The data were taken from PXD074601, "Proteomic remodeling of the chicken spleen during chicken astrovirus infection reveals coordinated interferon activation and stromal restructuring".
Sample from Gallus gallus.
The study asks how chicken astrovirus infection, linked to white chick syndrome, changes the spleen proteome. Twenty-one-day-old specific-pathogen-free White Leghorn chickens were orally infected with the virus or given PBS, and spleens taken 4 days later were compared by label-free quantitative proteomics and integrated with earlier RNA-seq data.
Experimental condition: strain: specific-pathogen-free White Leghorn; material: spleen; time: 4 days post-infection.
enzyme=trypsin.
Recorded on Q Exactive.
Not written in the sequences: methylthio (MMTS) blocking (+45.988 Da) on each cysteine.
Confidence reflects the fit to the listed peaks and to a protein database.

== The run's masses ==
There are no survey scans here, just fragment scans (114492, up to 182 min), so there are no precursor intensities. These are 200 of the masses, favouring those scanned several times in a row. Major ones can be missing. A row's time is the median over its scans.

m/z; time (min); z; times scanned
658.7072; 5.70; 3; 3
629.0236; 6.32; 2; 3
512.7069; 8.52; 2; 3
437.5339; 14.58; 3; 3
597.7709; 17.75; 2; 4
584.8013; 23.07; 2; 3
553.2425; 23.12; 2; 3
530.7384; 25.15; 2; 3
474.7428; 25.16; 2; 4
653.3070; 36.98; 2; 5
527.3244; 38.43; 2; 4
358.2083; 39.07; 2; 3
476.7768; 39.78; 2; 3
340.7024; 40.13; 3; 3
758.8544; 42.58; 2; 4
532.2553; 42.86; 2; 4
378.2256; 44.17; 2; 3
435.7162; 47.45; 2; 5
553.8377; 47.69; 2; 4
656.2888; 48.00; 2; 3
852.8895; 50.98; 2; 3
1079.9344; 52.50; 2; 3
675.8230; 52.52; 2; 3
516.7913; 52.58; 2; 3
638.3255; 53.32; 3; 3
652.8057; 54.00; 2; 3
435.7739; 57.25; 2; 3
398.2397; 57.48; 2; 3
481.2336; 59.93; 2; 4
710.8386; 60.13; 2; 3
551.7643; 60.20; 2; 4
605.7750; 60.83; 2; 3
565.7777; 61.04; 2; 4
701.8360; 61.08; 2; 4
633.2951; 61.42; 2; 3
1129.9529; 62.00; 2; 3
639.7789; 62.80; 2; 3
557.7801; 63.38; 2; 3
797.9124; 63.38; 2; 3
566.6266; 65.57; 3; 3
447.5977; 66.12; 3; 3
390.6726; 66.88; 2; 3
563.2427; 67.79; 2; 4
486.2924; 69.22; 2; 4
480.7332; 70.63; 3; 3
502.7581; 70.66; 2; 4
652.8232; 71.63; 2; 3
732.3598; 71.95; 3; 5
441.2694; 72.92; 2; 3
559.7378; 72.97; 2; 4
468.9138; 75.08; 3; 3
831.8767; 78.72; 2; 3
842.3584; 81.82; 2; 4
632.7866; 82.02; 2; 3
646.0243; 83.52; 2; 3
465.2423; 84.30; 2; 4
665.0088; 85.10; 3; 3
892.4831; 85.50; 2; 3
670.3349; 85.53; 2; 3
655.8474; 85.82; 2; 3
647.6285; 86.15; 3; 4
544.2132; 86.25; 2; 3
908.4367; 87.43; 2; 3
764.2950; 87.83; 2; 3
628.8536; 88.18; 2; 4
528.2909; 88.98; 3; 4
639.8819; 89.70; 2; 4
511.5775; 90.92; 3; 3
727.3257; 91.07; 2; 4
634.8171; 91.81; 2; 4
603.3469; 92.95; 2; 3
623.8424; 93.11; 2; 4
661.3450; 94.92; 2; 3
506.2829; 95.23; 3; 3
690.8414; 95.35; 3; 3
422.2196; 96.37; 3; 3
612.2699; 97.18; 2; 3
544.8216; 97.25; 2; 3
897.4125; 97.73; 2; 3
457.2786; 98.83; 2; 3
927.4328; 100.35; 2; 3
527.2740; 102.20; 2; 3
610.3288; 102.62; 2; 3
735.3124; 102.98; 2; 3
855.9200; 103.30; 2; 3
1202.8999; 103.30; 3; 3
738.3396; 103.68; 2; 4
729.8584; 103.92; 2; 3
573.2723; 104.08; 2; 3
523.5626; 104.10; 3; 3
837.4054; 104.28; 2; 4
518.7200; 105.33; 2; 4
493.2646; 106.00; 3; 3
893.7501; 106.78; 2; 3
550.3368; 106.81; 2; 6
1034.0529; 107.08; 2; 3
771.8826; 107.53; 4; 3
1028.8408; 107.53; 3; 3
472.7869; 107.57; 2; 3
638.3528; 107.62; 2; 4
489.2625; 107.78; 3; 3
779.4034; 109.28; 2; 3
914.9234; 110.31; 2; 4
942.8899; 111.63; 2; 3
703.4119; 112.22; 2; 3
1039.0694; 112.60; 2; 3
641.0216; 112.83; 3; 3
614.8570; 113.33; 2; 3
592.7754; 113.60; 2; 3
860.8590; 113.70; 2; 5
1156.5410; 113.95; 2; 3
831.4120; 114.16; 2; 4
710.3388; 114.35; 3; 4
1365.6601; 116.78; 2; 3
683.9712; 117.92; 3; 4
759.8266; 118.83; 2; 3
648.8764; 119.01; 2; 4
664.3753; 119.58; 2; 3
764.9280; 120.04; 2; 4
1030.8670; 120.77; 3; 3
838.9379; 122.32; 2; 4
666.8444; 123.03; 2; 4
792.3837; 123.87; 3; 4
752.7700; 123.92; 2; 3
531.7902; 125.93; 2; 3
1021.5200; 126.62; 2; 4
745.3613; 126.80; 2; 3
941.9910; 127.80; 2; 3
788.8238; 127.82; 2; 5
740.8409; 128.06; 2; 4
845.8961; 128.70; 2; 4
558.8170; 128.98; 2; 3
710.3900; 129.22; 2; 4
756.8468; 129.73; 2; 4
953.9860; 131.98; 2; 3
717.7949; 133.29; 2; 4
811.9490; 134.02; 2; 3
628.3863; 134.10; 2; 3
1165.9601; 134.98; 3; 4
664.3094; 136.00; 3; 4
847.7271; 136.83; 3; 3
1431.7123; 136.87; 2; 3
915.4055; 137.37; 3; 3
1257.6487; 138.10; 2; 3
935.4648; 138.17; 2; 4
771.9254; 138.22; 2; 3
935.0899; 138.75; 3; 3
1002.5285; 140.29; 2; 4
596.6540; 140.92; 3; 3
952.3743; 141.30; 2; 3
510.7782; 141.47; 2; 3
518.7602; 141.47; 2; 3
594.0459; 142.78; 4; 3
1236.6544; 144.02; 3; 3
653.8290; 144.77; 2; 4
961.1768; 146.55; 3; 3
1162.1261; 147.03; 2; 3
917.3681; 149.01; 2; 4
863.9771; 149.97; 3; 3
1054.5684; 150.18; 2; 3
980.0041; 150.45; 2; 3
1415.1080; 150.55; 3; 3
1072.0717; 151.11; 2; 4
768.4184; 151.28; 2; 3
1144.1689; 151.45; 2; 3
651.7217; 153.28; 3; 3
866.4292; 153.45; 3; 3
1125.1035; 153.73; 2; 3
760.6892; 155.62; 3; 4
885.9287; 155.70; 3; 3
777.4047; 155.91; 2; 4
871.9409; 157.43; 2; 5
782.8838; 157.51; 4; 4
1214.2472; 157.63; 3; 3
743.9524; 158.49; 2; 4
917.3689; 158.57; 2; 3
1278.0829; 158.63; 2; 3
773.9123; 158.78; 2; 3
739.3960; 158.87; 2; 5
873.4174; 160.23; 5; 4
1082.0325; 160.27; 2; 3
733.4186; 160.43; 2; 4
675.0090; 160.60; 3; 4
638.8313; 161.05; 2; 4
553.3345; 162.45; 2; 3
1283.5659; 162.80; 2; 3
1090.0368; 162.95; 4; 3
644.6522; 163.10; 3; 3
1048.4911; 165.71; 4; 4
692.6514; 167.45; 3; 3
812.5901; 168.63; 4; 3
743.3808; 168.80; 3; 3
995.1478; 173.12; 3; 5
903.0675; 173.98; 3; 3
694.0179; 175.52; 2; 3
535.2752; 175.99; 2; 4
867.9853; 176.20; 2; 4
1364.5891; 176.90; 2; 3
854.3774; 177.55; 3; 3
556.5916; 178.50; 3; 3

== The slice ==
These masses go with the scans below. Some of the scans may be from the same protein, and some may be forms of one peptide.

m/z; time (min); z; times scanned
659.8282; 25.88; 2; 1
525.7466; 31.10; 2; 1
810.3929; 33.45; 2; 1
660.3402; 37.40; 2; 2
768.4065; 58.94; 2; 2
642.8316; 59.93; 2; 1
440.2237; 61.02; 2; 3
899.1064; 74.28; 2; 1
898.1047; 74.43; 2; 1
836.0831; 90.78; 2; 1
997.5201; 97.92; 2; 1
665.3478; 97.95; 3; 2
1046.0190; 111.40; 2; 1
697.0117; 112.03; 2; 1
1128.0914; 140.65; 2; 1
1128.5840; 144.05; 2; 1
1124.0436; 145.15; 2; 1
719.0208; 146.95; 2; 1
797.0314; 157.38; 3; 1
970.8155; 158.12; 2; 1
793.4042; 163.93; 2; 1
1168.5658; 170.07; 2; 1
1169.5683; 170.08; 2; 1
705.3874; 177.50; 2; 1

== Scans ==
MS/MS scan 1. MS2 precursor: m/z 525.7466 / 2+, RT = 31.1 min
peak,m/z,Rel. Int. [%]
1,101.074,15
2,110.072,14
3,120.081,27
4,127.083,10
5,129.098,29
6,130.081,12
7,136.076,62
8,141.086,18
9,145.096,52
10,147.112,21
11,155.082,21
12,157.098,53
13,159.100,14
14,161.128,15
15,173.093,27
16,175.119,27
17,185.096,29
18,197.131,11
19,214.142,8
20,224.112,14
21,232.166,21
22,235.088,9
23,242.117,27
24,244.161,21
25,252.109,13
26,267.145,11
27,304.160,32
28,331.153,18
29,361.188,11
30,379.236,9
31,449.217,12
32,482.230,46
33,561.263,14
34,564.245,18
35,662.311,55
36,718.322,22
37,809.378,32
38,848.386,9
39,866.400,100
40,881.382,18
Proposed sequence: SPGFTQEER
Est. probability: 0.99
Source protein: exodeoxyribonuclease III (chApex1, B3Y932)
Matched peaks:
| m/z | ion |
|---|---|
| 120.081 | immonium F |
| 155.082 | int(PG) |
| 157.098 | a2+ |
| 175.119 | y1+ |
| 304.160 | y2+ |
| 482.230 | y8++ |
| 561.263 | y4+ |
| 662.311 | y5+ |
| 809.378 | y6+ |
| 848.386 | y7-H2O+ |
| 866.400 | y7+ |

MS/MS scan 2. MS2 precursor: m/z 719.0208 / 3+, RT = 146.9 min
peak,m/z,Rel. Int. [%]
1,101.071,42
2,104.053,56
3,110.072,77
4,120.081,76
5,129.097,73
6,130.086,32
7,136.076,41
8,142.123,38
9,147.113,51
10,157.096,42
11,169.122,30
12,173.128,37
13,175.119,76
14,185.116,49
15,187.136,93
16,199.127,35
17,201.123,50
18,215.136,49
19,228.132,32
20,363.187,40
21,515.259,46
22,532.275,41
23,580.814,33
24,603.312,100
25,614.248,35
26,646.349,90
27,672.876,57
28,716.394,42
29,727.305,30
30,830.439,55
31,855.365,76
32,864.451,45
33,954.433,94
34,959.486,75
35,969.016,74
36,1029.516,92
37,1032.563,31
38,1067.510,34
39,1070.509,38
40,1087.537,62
Proposed sequence: unidentified

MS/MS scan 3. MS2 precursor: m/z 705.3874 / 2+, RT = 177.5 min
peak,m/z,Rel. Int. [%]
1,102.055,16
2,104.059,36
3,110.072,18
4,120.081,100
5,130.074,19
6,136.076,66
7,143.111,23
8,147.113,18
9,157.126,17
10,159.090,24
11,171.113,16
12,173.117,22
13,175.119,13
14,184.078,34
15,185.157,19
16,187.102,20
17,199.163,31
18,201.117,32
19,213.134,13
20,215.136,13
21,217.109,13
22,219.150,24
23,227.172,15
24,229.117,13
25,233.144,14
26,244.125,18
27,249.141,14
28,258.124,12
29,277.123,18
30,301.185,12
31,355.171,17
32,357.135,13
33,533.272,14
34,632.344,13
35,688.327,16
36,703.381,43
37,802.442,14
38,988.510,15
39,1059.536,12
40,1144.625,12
Proposed sequence: none found

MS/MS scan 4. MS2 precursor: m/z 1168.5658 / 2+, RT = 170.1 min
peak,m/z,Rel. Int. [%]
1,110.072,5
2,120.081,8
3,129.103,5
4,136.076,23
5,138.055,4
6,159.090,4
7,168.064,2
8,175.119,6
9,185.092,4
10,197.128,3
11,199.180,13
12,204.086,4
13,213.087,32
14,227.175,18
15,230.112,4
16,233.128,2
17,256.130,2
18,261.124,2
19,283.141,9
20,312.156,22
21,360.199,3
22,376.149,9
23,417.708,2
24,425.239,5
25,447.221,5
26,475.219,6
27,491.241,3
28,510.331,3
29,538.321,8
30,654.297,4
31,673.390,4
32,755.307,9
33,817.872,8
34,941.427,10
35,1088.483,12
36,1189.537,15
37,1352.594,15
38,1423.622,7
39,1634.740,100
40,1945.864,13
Proposed sequence: LLYPDVPNAYTFWTYMGGAR via the M+1 peak
Est. probability: 0.99
Source protein: exodeoxyribonuclease III (chApex1, B3Y932)
Matched peaks:
| m/z | ion |
|---|---|
| 120.081 | immonium F |
| 136.076 | immonium Y |
| 159.090 | immonium W |
| 175.119 | y1+ |
| 185.092 | int(PD-CO) |
| 197.128 | int(VP) |
| 199.180 | a2+ |
| 213.087 | int(PD) |
| 227.175 | b2+ |
| 233.128 | int(YP-CO) |
| 261.124 | int(YP) |
| 283.141 | int(PNA) |
| 312.156 | int(PDV) |
| 360.199 | y4+ |
| 376.149 | int(YPD) |
| 475.219 | int(YPDV) |
| 491.241 | y5+ |
| 654.297 | y6+ |
| 817.872 | y14++ |
| 941.427 | y8+ |
| 1088.483 | y9+ |
| 1189.537 | y10+ |
| 1352.594 | y11+ |
| 1423.622 | y12+ |
| 1634.740 | y14+ |
| 1945.864 | y17+ |

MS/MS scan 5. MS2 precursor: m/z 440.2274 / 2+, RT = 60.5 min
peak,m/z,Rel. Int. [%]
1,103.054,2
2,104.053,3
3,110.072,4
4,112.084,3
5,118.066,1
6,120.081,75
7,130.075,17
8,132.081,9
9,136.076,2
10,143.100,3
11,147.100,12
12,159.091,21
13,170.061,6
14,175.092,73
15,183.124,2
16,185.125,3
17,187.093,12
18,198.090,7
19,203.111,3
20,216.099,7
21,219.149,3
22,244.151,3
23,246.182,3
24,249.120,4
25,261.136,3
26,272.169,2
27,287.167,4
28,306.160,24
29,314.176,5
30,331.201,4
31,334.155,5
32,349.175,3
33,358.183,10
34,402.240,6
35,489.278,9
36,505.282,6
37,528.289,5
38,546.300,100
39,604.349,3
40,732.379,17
Proposed sequence: FWGSAVGR
Est. probability: 0.85
Close rivals: none of these (0.15)
Source protein: exodeoxyribonuclease III (chApex1, B3Y932)
Matched peaks:
| m/z | ion |
|---|---|
| 120.081 | immonium F |
| 159.091 | immonium W |
| 216.099 | int(GSA) |
| 306.160 | a2+ |
| 334.155 | b2+ |
| 358.183 | y7-NH3++ |
| 489.278 | y5+ |
| 528.289 | y6-H2O+ |
| 546.300 | y6+ |
| 732.379 | y7+ |

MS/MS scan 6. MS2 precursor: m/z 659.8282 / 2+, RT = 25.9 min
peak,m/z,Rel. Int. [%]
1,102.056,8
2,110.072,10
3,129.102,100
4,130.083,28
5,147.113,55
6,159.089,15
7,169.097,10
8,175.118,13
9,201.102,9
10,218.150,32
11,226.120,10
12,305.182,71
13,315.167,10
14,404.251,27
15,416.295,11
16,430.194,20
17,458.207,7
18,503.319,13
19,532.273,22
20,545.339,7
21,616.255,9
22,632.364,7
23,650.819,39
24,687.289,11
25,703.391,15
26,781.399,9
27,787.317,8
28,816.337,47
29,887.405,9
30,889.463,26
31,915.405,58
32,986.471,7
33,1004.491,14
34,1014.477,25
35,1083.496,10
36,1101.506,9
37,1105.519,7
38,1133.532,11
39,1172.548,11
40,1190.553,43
Proposed sequence: KGEDGEAEVVSAK
Est. probability: 0.99
Source protein: exodeoxyribonuclease III (chApex1, B3Y932)
Matched peaks:
| m/z | ion |
|---|---|
| 102.056 | immonium E |
| 129.102 | y1-H2O+ |
| 147.113 | y1+ |
| 169.097 | b2-NH3+ |
| 218.150 | y2+ |
| 305.182 | y3+ |
| 315.167 | b3+ |
| 404.251 | y4+ |
| 430.194 | b4+ |
| 458.207 | b9++ |
| 503.319 | y5+ |
| 616.255 | b6+ |
| 632.364 | y6+ |
| 650.819 | precursor-H2O++ |
| 687.289 | b7+ |
| 816.337 | b8+ |
| 887.405 | a9+ |
| 889.463 | y9+ |
| 915.405 | b9+ |
| 986.471 | y10-H2O+ |
| 1004.491 | y10+ |
| 1014.477 | b10+ |
| 1083.496 | b11-H2O+ |
| 1101.506 | b11+ |
| 1133.532 | y11+ |
| 1172.548 | b12+ |
| 1190.553 | y12+ |

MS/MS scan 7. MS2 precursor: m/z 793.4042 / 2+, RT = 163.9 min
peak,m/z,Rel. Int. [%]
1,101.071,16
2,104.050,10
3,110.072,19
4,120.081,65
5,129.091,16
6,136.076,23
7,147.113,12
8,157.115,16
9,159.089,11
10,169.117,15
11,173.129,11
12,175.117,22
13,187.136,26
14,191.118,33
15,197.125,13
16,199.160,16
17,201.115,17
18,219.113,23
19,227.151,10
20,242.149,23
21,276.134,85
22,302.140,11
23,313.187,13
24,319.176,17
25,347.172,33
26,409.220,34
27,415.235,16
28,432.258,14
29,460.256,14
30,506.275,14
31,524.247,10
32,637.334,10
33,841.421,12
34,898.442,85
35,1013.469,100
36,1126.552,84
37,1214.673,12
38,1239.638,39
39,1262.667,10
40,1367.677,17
Proposed sequence: AFGALLDGGFLDSFR
Est. probability: 0.99
Source protein: exodeoxyribonuclease III (chApex1, B3Y932)
Matched peaks:
| m/z | ion |
|---|---|
| 120.081 | immonium F |
| 175.117 | y1+ |
| 191.118 | a2+ |
| 219.113 | b2+ |
| 242.149 | int(GAL) |
| 276.134 | b3+ |
| 319.176 | a4+ |
| 347.172 | b4+ |
| 409.220 | y3+ |
| 432.258 | a5+ |
| 460.256 | b5+ |
| 524.247 | y4+ |
| 637.334 | y5+ |
| 841.421 | y7+ |
| 898.442 | y8+ |
| 1013.469 | y9+ |
| 1126.552 | y10+ |
| 1239.638 | y11+ |

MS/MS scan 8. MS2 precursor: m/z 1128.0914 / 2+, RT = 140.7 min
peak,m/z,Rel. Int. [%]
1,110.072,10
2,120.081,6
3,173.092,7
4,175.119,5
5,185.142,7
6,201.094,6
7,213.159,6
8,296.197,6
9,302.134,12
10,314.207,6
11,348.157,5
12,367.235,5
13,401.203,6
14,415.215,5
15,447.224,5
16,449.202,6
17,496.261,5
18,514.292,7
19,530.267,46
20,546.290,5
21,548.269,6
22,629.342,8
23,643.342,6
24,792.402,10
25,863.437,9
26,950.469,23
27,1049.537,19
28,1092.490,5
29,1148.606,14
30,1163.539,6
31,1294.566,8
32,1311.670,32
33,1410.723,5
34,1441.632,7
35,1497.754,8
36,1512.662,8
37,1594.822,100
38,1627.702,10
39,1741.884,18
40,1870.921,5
Proposed sequence: VLTAEFPSVYVVSAYVPNSGR
Est. probability: 0.99
Source protein: exodeoxyribonuclease III (chApex1, B3Y932)
Matched peaks:
| m/z | ion |
|---|---|
| 120.081 | immonium F |
| 173.092 | int(TA) |
| 175.119 | y1+ |
| 213.159 | b2+ |
| 296.197 | b3-H2O+ |
| 302.134 | int(TAE) |
| 314.207 | b3+ |
| 348.157 | int(AEF) |
| 367.235 | b4-H2O+ |
| 415.215 | int(LTAE) |
| 447.224 | int(PSVY) |
| 449.202 | int(TAEF) |
| 514.292 | b5+ |
| 530.267 | y5+ |
| 546.290 | int(PSVYV) |
| 629.342 | y6+ |
| 643.342 | b6-H2O+ |
| 792.402 | y7+ |
| 863.437 | y8+ |
| 950.469 | y9+ |
| 1049.537 | y10+ |
| 1148.606 | y11+ |
| 1311.670 | y12+ |
| 1594.822 | y15+ |
| 1741.884 | y16+ |
| 1870.921 | y17+ |

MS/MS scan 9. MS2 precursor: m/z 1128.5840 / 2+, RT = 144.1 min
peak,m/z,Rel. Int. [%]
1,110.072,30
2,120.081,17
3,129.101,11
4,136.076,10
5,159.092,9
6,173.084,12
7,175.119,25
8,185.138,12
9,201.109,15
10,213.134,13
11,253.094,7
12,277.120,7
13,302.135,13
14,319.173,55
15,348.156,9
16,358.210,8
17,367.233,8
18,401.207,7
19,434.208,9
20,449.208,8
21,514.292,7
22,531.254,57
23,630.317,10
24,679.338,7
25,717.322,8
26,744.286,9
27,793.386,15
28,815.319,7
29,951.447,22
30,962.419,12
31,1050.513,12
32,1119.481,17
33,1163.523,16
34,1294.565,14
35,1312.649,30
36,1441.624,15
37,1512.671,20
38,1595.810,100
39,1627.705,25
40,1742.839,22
Compared with scan 8, the neutral mass is about 0.99 Da heavier. Recurring here: scan 8's b5+ and y1+. Shifted by that mass: scan 8's y5+ to 531.254, y6+ to 630.317, y7+ to 793.386, y9+ to 951.447, y10+ to 1050.513.
Proposed sequence: VLTAEFPSVYVVSAYVPN[Deamidated]SGR
Est. probability: 0.99
Source protein: exodeoxyribonuclease III (chApex1, B3Y932)
Matched peaks:
| m/z | ion |
|---|---|
| 120.081 | immonium F |
| 136.076 | immonium Y |
| 175.119 | y1+ |
| 277.120 | int(EF) |
| 302.135 | int(TAE) |
| 319.173 | y3+ |
| 348.156 | int(AEF) |
| 367.233 | b4-H2O+ |
| 514.292 | b5+ |
| 531.254 | y5+ |
| 630.317 | y6+ |
| 793.386 | y7+ |
| 951.447 | y9+ |
| 1050.513 | y10+ |
| 1312.649 | y12+ |
| 1595.810 | y15+ |

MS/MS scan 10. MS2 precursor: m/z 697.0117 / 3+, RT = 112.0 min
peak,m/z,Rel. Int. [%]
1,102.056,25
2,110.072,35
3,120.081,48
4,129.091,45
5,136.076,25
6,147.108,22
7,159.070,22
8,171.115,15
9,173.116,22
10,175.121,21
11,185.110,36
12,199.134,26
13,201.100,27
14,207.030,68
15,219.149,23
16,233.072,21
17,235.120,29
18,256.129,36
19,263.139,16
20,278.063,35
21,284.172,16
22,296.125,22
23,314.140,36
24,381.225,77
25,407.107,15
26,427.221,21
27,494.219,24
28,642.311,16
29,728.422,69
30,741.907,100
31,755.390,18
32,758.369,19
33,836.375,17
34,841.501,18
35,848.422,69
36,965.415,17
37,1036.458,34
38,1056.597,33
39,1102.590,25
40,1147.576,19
Proposed sequence: CGAESIPSELSQLPHLPHK
Est. probability: 0.90
Source protein: exodeoxyribonuclease III (chApex1, B3Y932)
Matched peaks:
| m/z | ion |
|---|---|
| 102.056 | immonium E |
| 110.072 | immonium H |
| 278.063 | b3+ |
| 284.172 | y2+ |
| 381.225 | y3+ |
| 407.107 | b4+ |
| 427.221 | int(ESIP) |
| 642.311 | int(PSELSQ) |
| 728.422 | y6+ |
| 741.907 | y13++ |
| 841.501 | y7+ |
| 1056.597 | y9+ |

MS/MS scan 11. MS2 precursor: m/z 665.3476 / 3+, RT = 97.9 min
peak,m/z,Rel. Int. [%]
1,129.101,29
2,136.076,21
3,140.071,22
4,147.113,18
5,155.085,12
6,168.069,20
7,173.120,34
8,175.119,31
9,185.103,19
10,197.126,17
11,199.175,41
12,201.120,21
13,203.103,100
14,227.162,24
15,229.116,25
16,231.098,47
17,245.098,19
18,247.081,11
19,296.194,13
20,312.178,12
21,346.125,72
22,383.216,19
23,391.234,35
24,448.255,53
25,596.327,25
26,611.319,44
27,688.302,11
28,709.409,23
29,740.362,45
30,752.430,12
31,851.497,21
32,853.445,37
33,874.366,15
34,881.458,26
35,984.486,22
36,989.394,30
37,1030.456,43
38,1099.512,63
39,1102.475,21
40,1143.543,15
Proposed sequence: LDAQKPVVLCGDLNVAHR
Est. probability: 0.99
Source protein: exodeoxyribonuclease III (chApex1, B3Y932)
Matched peaks:
| m/z | ion |
|---|---|
| 175.119 | y1+ |
| 201.120 | a2+ |
| 229.116 | b2+ |
| 296.194 | int(PVV) |
| 312.178 | y2+ |
| 383.216 | y3+ |
| 596.327 | y5+ |
| 709.409 | y6+ |
| 752.430 | b7+ |
| 851.497 | b8+ |
| 881.458 | y8+ |
| 1030.456 | y9+ |
| 1143.543 | y10+ |

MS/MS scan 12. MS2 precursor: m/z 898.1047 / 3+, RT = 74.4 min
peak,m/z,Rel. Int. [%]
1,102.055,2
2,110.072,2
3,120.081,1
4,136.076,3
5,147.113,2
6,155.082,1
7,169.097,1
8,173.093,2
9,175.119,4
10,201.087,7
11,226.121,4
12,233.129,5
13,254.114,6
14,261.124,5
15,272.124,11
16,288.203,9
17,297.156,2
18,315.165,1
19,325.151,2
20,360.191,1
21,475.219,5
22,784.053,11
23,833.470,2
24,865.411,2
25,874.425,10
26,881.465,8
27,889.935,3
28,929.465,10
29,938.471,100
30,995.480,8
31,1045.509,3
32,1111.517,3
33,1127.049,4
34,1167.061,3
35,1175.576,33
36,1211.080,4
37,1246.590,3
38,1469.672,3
Proposed sequence: EAAAPYVDPPVREETADGRPYNFK
Est. probability: 0.90
Source protein: exodeoxyribonuclease III (chApex1, B3Y932)
Matched peaks:
| m/z | ion |
|---|---|
| 102.055 | a1+ |
| 120.081 | immonium F |
| 136.076 | immonium Y |
| 147.113 | y1+ |
| 169.097 | int(AP) |
| 173.093 | a2+ |
| 201.087 | b2+ |
| 233.129 | int(PY-CO) |
| 254.114 | b3-H2O+ |
| 261.124 | int(PY) |
| 272.124 | b3+ |
| 325.151 | b4-H2O+ |
| 360.191 | int(PYV) |
| 475.219 | int(PYVD) |
| 881.465 | y7+ |
| 889.935 | y15++ |
| 929.465 | y16-H2O++ |
| 938.471 | y16++ |
| 1045.509 | y18++ |
| 1127.049 | y19++ |
| 1167.061 | y20-NH3++ |
| 1175.576 | y20++ |
| 1211.080 | y21++ |

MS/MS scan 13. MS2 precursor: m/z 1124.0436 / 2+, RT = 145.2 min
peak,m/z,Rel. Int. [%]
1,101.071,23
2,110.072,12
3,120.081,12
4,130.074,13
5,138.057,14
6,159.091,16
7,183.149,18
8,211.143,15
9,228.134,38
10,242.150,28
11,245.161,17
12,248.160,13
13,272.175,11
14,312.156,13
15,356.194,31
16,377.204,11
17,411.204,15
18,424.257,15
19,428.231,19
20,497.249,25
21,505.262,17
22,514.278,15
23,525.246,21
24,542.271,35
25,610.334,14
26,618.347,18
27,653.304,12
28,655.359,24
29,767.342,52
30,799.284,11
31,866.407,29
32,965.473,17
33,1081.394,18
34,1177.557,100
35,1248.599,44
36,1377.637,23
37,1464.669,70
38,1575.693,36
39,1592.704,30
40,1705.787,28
Proposed sequence: GGLQWLQSEAPDVVCLQETK
Est. probability: 0.99
Source protein: exodeoxyribonuclease III (chApex1, B3Y932)
Matched peaks:
| m/z | ion |
|---|---|
| 101.071 | immonium Q |
| 159.091 | immonium W |
| 228.134 | b3+ |
| 242.150 | int(LQ) |
| 248.160 | y2+ |
| 312.156 | int(PDV) |
| 356.194 | b4+ |
| 377.204 | y3+ |
| 428.231 | int(LQW) |
| 505.262 | y4+ |
| 514.278 | a5+ |
| 525.246 | b5-NH3+ |
| 542.271 | b5+ |
| 618.347 | y5+ |
| 655.359 | b6+ |
| 767.342 | y6+ |
| 866.407 | y7+ |
| 965.473 | y8+ |
| 1177.557 | y10+ |
| 1248.599 | y11+ |
| 1377.637 | y12+ |
| 1464.669 | y13+ |
| 1575.693 | y14-NH3+ |
| 1592.704 | y14+ |
| 1705.787 | y15+ |

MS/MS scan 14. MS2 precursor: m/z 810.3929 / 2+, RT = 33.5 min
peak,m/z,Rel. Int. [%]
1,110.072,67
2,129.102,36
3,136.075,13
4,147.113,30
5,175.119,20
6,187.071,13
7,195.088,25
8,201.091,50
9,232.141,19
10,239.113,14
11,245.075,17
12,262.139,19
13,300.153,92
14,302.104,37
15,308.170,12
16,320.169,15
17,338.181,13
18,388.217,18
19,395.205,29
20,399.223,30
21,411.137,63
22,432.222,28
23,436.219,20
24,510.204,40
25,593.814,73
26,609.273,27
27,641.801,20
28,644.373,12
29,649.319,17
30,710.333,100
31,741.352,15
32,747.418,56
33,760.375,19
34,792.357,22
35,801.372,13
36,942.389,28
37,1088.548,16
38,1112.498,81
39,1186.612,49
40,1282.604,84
Proposed sequence: VTHGIGIEEHDAEGR
Est. probability: 0.95
Source protein: exodeoxyribonuclease III (chApex1, B3Y932)
Matched peaks:
| m/z | ion |
|---|---|
| 110.072 | immonium H |
| 175.119 | y1+ |
| 232.141 | y2+ |
| 308.170 | int(HGI) |
| 320.169 | b3-H2O+ |
| 338.181 | b3+ |
| 395.205 | b4+ |
| 432.222 | y4+ |
| 641.801 | y12++ |
| 710.333 | y13++ |
| 942.389 | y8+ |
| 1112.498 | y10+ |
| 1282.604 | y12+ |

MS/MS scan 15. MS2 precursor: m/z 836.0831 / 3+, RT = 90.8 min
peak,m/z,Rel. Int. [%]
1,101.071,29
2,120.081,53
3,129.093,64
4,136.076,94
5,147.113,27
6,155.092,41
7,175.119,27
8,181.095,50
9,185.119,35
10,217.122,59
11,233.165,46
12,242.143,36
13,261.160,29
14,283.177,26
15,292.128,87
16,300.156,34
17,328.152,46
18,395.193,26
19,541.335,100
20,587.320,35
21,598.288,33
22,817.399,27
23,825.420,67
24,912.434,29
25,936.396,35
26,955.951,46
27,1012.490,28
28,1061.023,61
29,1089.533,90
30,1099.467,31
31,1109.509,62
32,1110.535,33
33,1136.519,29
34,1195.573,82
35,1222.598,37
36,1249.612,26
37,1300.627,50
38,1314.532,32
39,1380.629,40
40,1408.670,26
Proposed sequence: AGSIGPLSVEGTHPDGQTGLGIEEGK
Est. probability: 0.90
Source protein: DNA methyltransferase 1-associated protein 1 (DMAP1, A0A8V1AAZ2)
Matched peaks:
| m/z | ion |
|---|---|
| 101.071 | a2+ |
| 147.113 | y1+ |
| 912.434 | y18++ |
| 955.951 | y19++ |
| 1012.490 | y20++ |
| 1061.023 | y21++ |
| 1089.533 | y22++ |
| 1300.627 | y13+ |

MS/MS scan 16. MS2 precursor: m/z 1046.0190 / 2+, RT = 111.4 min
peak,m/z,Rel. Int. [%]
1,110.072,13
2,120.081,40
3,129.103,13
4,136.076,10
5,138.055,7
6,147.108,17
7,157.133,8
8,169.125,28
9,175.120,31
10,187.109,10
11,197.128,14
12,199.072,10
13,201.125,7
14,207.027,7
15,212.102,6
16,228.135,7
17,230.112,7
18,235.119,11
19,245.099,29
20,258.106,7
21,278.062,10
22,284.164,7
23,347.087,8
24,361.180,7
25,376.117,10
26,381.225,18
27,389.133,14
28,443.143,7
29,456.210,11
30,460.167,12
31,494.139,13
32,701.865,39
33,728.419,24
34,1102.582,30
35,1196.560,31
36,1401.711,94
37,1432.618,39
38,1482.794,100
Proposed sequence: CGAESIPSELSQLPHLPHK via the M+2 peak
Est. probability: 0.90
Source protein: exodeoxyribonuclease III (chApex1, B3Y932)
Matched peaks:
| m/z | ion |
|---|---|
| 110.072 | immonium H |
| 129.103 | y1-H2O+ |
| 207.027 | b2+ |
| 258.106 | int(GAE) |
| 278.062 | b3+ |
| 381.225 | y3+ |
| 494.139 | b5+ |
| 728.419 | y6+ |
| 1482.794 | y13+ |

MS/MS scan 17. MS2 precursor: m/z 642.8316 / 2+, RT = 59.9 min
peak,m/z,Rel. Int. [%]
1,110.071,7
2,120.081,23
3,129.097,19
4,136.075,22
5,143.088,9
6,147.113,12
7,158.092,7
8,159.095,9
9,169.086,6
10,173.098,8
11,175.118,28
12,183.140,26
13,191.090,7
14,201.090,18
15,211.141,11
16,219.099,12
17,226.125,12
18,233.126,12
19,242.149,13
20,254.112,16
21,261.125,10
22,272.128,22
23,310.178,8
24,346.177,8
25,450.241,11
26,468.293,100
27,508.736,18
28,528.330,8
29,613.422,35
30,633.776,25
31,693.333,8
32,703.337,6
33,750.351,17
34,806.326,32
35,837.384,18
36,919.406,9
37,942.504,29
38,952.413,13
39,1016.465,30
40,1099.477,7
Proposed sequence: EAAAPYVDPPVR
Est. probability: 0.90
Source protein: exodeoxyribonuclease III (chApex1, B3Y932)
Matched peaks:
| m/z | ion |
|---|---|
| 136.075 | immonium Y |
| 158.092 | y1-NH3+ |
| 175.118 | y1+ |
| 201.090 | b2+ |
| 254.112 | b3-H2O+ |
| 272.128 | b3+ |
| 468.293 | y4+ |
| 942.504 | y8+ |
Likely interfering peptide: QGFDSGGWSTSR, 2+, precursor 642.78. Ions: y6+ 693.333, y7+ 750.351, y8+ 837.384, y9+ 952.413, y10+ 1099.477

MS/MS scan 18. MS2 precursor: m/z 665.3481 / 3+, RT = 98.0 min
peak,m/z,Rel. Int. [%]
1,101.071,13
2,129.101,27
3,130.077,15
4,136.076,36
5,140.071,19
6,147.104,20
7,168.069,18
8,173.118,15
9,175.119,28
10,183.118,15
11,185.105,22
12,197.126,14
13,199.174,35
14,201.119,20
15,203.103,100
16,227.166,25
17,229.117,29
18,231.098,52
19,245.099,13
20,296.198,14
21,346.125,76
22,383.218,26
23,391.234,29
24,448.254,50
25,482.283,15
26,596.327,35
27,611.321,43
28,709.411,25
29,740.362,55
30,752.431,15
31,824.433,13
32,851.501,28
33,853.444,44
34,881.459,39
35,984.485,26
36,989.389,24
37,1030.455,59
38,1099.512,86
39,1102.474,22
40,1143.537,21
The same precursor as scan 11 and at about the same time. Recurring here: scan 11's b8+, y1+, y3+, y5+, y6+, y8+, y9+ and y10+.
Proposed sequence: LDAQKPVVLCGDLNVAHR
Est. probability: 0.99
Source protein: exodeoxyribonuclease III (chApex1, B3Y932)
Matched peaks:
| m/z | ion |
|---|---|
| 101.071 | immonium Q |
| 175.119 | y1+ |
| 229.117 | b2+ |
| 296.198 | int(PVV) |
| 383.218 | y3+ |
| 482.283 | y4+ |
| 596.327 | y5+ |
| 709.411 | y6+ |
| 752.431 | b7+ |
| 824.433 | y7+ |
| 851.501 | b8+ |
| 881.459 | y8+ |
| 1030.455 | y9+ |
| 1143.537 | y10+ |

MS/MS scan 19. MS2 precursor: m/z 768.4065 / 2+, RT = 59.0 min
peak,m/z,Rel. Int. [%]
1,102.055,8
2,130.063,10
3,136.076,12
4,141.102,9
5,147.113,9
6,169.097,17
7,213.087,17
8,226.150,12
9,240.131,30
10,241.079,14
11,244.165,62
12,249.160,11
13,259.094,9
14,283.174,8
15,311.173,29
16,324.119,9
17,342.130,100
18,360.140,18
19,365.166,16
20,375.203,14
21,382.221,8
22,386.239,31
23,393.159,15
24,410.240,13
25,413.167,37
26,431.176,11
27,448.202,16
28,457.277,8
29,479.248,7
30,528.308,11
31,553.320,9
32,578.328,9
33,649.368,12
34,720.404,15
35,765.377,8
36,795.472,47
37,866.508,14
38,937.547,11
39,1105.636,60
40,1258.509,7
Proposed sequence: [Acetyl]-SETAPAAAPAVAAPAAK
Est. probability: 0.99
Source protein: Histone H1.10 (P08286)
Matched peaks:
| m/z | ion |
|---|---|
| 102.055 | a1+ |
| 141.102 | int(AP-CO) |
| 147.113 | y1+ |
| 169.097 | int(AP) |
| 241.079 | b2-H2O+ |
| 259.094 | b2+ |
| 311.173 | int(APAA) |
| 342.130 | b3-H2O+ |
| 360.140 | b3+ |
| 386.239 | y4+ |
| 410.240 | int(PAVAA) |
| 413.167 | b4-H2O+ |
| 431.176 | b4+ |
| 457.277 | y5+ |
| 528.308 | y6+ |
| 553.320 | y13++ |
| 795.472 | y9+ |
| 866.508 | y10+ |
| 937.547 | y11+ |
| 1105.636 | y13+ |

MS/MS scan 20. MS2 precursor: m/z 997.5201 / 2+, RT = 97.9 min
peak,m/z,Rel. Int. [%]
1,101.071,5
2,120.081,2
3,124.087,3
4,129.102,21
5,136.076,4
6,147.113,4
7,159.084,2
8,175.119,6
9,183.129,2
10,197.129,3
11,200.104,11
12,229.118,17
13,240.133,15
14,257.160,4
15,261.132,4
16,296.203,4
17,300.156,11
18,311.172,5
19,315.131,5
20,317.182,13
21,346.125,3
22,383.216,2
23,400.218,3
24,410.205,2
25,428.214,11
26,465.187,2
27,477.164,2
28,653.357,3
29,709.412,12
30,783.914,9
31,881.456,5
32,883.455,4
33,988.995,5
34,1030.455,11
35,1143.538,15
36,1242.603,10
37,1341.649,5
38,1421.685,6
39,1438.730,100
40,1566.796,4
Same neutral mass as scan 18, in a different charge state and at about the same time. Shared peaks include that scan's b2+, y1+, y3+, y6+, y8+, y9+ and y10+.
Proposed sequence: LDAQKPVVLCGDLNVAHR
Est. probability: 0.99
Source protein: exodeoxyribonuclease III (chApex1, B3Y932)
Matched peaks:
| m/z | ion |
|---|---|
| 101.071 | immonium Q |
| 175.119 | y1+ |
| 197.129 | int(PV) |
| 200.104 | int(AQ) |
| 229.118 | b2+ |
| 257.160 | int(QK) |
| 300.156 | b3+ |
| 315.131 | int(DAQ) |
| 383.216 | y3+ |
| 400.218 | a4+ |
| 410.205 | b4-H2O+ |
| 428.214 | b4+ |
| 653.357 | b6+ |
| 709.412 | y6+ |
| 783.914 | y14++ |
| 881.456 | y8+ |
| 883.455 | y16++ |
| 988.995 | precursor-NH3++ |
| 1030.455 | y9+ |
| 1143.538 | y10+ |
| 1242.603 | y11+ |
| 1421.685 | y13-NH3+ |
| 1438.730 | y13+ |

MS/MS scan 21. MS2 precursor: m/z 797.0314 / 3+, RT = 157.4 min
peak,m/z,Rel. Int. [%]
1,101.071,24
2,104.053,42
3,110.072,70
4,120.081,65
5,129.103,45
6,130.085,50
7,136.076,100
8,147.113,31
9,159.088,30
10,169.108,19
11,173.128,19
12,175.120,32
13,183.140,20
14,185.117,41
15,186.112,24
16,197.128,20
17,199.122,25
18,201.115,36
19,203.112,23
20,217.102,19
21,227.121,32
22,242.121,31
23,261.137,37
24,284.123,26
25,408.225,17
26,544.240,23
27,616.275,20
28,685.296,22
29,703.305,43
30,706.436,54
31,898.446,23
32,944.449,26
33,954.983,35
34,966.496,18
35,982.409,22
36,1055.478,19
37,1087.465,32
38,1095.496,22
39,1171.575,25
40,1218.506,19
Proposed sequence: HDSIYSPADTMVQYMELFNK
Est. probability: 0.90
Source protein: Mediator of RNA polymerase II transcription subunit 20 (MED20, Q5ZKY9)
Matched peaks:
| m/z | ion |
|---|---|
| 101.071 | immonium Q |
| 104.053 | immonium M |
| 110.072 | immonium H |
| 120.081 | immonium F |
| 129.103 | y1-H2O+ |
| 130.085 | y1-NH3+ |
| 136.076 | immonium Y |
| 147.113 | y1+ |
| 284.123 | int(PAD) |
| 408.225 | y3+ |
| 544.240 | b10++ |
| 616.275 | b5+ |
| 685.296 | b6-H2O+ |
| 703.305 | b6+ |
| 944.449 | y7+ |
| 1055.478 | y8-NH3+ |
| 1087.465 | b10+ |
| 1171.575 | y9+ |
| 1218.506 | b11+ |

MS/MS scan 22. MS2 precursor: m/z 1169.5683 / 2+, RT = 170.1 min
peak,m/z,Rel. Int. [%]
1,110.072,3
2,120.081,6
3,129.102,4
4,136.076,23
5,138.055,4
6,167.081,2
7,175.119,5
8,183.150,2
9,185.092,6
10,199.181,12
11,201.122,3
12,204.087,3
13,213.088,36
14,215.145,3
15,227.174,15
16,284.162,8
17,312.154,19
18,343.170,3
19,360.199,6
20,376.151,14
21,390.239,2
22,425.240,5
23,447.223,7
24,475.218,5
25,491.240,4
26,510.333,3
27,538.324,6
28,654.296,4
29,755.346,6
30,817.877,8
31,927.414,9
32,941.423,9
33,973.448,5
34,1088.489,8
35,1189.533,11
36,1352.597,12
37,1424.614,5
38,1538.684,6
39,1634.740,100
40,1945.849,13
Proposed sequence: LLYPDVPNAYTFWTYMGGAR via the M+3 peak
Est. probability: 0.99
Source protein: exodeoxyribonuclease III (chApex1, B3Y932)
Matched peaks:
| m/z | ion |
|---|---|
| 120.081 | immonium F |
| 136.076 | immonium Y |
| 175.119 | y1+ |
| 185.092 | int(PD-CO) |
| 199.181 | a2+ |
| 213.088 | int(PD) |
| 227.174 | b2+ |
| 312.154 | int(PDV) |
| 343.170 | y4-NH3+ |
| 360.199 | y4+ |
| 376.151 | int(YPD) |
| 390.239 | b3+ |
| 475.218 | int(YPDV) |
| 491.240 | y5+ |
| 654.296 | y6+ |
| 755.346 | y7+ |
| 817.877 | y14++ |
| 941.423 | y8+ |
| 973.448 | y17++ |
| 1088.489 | y9+ |
| 1189.533 | y10+ |
| 1352.597 | y11+ |
| 1634.740 | y14+ |

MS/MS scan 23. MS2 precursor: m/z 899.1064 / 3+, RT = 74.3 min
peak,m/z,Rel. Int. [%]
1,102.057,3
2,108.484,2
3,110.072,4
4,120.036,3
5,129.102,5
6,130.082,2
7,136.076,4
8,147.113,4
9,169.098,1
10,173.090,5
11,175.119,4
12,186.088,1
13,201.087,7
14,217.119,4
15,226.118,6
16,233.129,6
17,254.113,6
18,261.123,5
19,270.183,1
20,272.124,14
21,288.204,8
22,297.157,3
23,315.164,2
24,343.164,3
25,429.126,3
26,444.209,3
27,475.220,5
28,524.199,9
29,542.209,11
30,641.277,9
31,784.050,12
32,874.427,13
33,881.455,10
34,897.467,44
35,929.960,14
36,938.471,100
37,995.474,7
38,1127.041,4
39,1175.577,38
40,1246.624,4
Proposed sequence: EAAAPYVDPPVREETADGRPYNFK via the M+3 peak
Est. probability: 0.90
Source protein: exodeoxyribonuclease III (chApex1, B3Y932)
Matched peaks:
| m/z | ion |
|---|---|
| 129.102 | y1-H2O+ |
| 136.076 | immonium Y |
| 147.113 | y1+ |
| 169.098 | int(AP) |
| 173.090 | a2+ |
| 201.087 | b2+ |
| 233.129 | int(PY-CO) |
| 254.113 | b3-H2O+ |
| 261.123 | int(PY) |
| 272.124 | b3+ |
| 315.164 | a4+ |
| 343.164 | b4+ |
| 475.220 | int(PYVD) |
| 881.455 | y7+ |
| 929.960 | y16-NH3++ |
| 938.471 | y16++ |
| 1127.041 | y19++ |
| 1175.577 | y20++ |
| 1246.624 | y22++ |

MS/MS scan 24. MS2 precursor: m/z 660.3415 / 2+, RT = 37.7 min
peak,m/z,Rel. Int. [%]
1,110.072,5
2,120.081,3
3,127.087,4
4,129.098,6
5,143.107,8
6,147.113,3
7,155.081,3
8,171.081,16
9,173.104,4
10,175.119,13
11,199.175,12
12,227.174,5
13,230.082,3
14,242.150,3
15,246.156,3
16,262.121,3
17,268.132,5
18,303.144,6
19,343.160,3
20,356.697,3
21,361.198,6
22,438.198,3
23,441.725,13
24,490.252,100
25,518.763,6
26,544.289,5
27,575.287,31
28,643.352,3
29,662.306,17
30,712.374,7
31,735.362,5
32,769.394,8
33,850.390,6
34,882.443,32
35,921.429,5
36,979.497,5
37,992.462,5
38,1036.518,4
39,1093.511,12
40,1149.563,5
Proposed sequence: LITAADTTTEQR
Est. probability: 0.99
Source protein: DNA methyltransferase 1-associated protein 1 (DMAP1, A0A8V1AAZ2)
Matched peaks:
| m/z | ion |
|---|---|
| 175.119 | y1+ |
| 227.174 | b2+ |
| 735.362 | y6+ |
| 850.390 | y7+ |
| 921.429 | y8+ |
| 992.462 | y9+ |
| 1093.511 | y10+ |

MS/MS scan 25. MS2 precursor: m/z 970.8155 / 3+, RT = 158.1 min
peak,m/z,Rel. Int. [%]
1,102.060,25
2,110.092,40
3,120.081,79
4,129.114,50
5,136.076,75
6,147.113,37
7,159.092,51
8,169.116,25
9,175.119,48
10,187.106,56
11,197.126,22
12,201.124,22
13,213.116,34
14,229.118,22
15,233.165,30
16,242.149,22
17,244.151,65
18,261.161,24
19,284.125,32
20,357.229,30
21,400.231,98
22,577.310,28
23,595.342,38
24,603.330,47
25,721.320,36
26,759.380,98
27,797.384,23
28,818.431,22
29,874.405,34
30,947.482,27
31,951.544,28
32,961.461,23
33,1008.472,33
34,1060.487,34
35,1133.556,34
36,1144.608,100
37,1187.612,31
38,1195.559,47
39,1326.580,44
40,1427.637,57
Proposed sequence: unknown

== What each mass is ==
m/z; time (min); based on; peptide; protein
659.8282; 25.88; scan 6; KGEDGEAEVVSAK; chApex1
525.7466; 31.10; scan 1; SPGFTQEER; chApex1
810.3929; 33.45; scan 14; VTHGIGIEEHDAEGR; chApex1
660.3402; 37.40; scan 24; LITAADTTTEQR; DMAP1
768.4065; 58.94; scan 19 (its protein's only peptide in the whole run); [Acetyl]-SETAPAAAPAVAAPAAK; Histone H1.10 (P08286) (rests on one peptide)
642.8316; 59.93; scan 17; EAAAPYVDPPVR; chApex1
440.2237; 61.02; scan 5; FWGSAVGR; chApex1
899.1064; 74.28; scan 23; EAAAPYVDPPVREETADGRPYNFK via the M+3 peak; chApex1
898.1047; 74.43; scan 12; EAAAPYVDPPVREETADGRPYNFK; chApex1
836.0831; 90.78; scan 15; AGSIGPLSVEGTHPDGQTGLGIEEGK; DMAP1
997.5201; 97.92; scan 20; LDAQKPVVLCGDLNVAHR; chApex1
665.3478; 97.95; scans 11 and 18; LDAQKPVVLCGDLNVAHR; chApex1
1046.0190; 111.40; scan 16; CGAESIPSELSQLPHLPHK via the M+2 peak; chApex1
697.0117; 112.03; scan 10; CGAESIPSELSQLPHLPHK; chApex1
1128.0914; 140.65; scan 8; VLTAEFPSVYVVSAYVPNSGR; chApex1
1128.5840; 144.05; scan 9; VLTAEFPSVYVVSAYVPN[Deamidated]SGR; chApex1
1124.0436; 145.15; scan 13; GGLQWLQSEAPDVVCLQETK; chApex1
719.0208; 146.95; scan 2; unknown; -
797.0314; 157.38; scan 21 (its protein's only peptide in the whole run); HDSIYSPADTMVQYMELFNK; MED20 (rests on one peptide)
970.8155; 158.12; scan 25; unknown; -
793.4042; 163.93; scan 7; AFGALLDGGFLDSFR; chApex1
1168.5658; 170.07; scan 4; LLYPDVPNAYTFWTYMGGAR via the M+1 peak; chApex1
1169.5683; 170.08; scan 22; LLYPDVPNAYTFWTYMGGAR via the M+3 peak; chApex1
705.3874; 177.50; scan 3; unknown; -

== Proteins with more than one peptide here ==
- Scans 1, 4, 5, 6, 7, 8, 9, 10, 11, 12, 13, 14, 16, 17, 18, 20, 22 and 23: 12 peptides of exodeoxyribonuclease III (chApex1, B3Y932). These scans cover residues 7-19, 23-46, 62-108, 125-160, 182-199, 212-220 and 222-256 of its 300 residues.
- Scans 15 and 24: 2 peptides of DNA methyltransferase 1-associated protein 1 (DMAP1, A0A8V1AAZ2). These scans cover residues 294-305 and 424-449 of its 488 residues.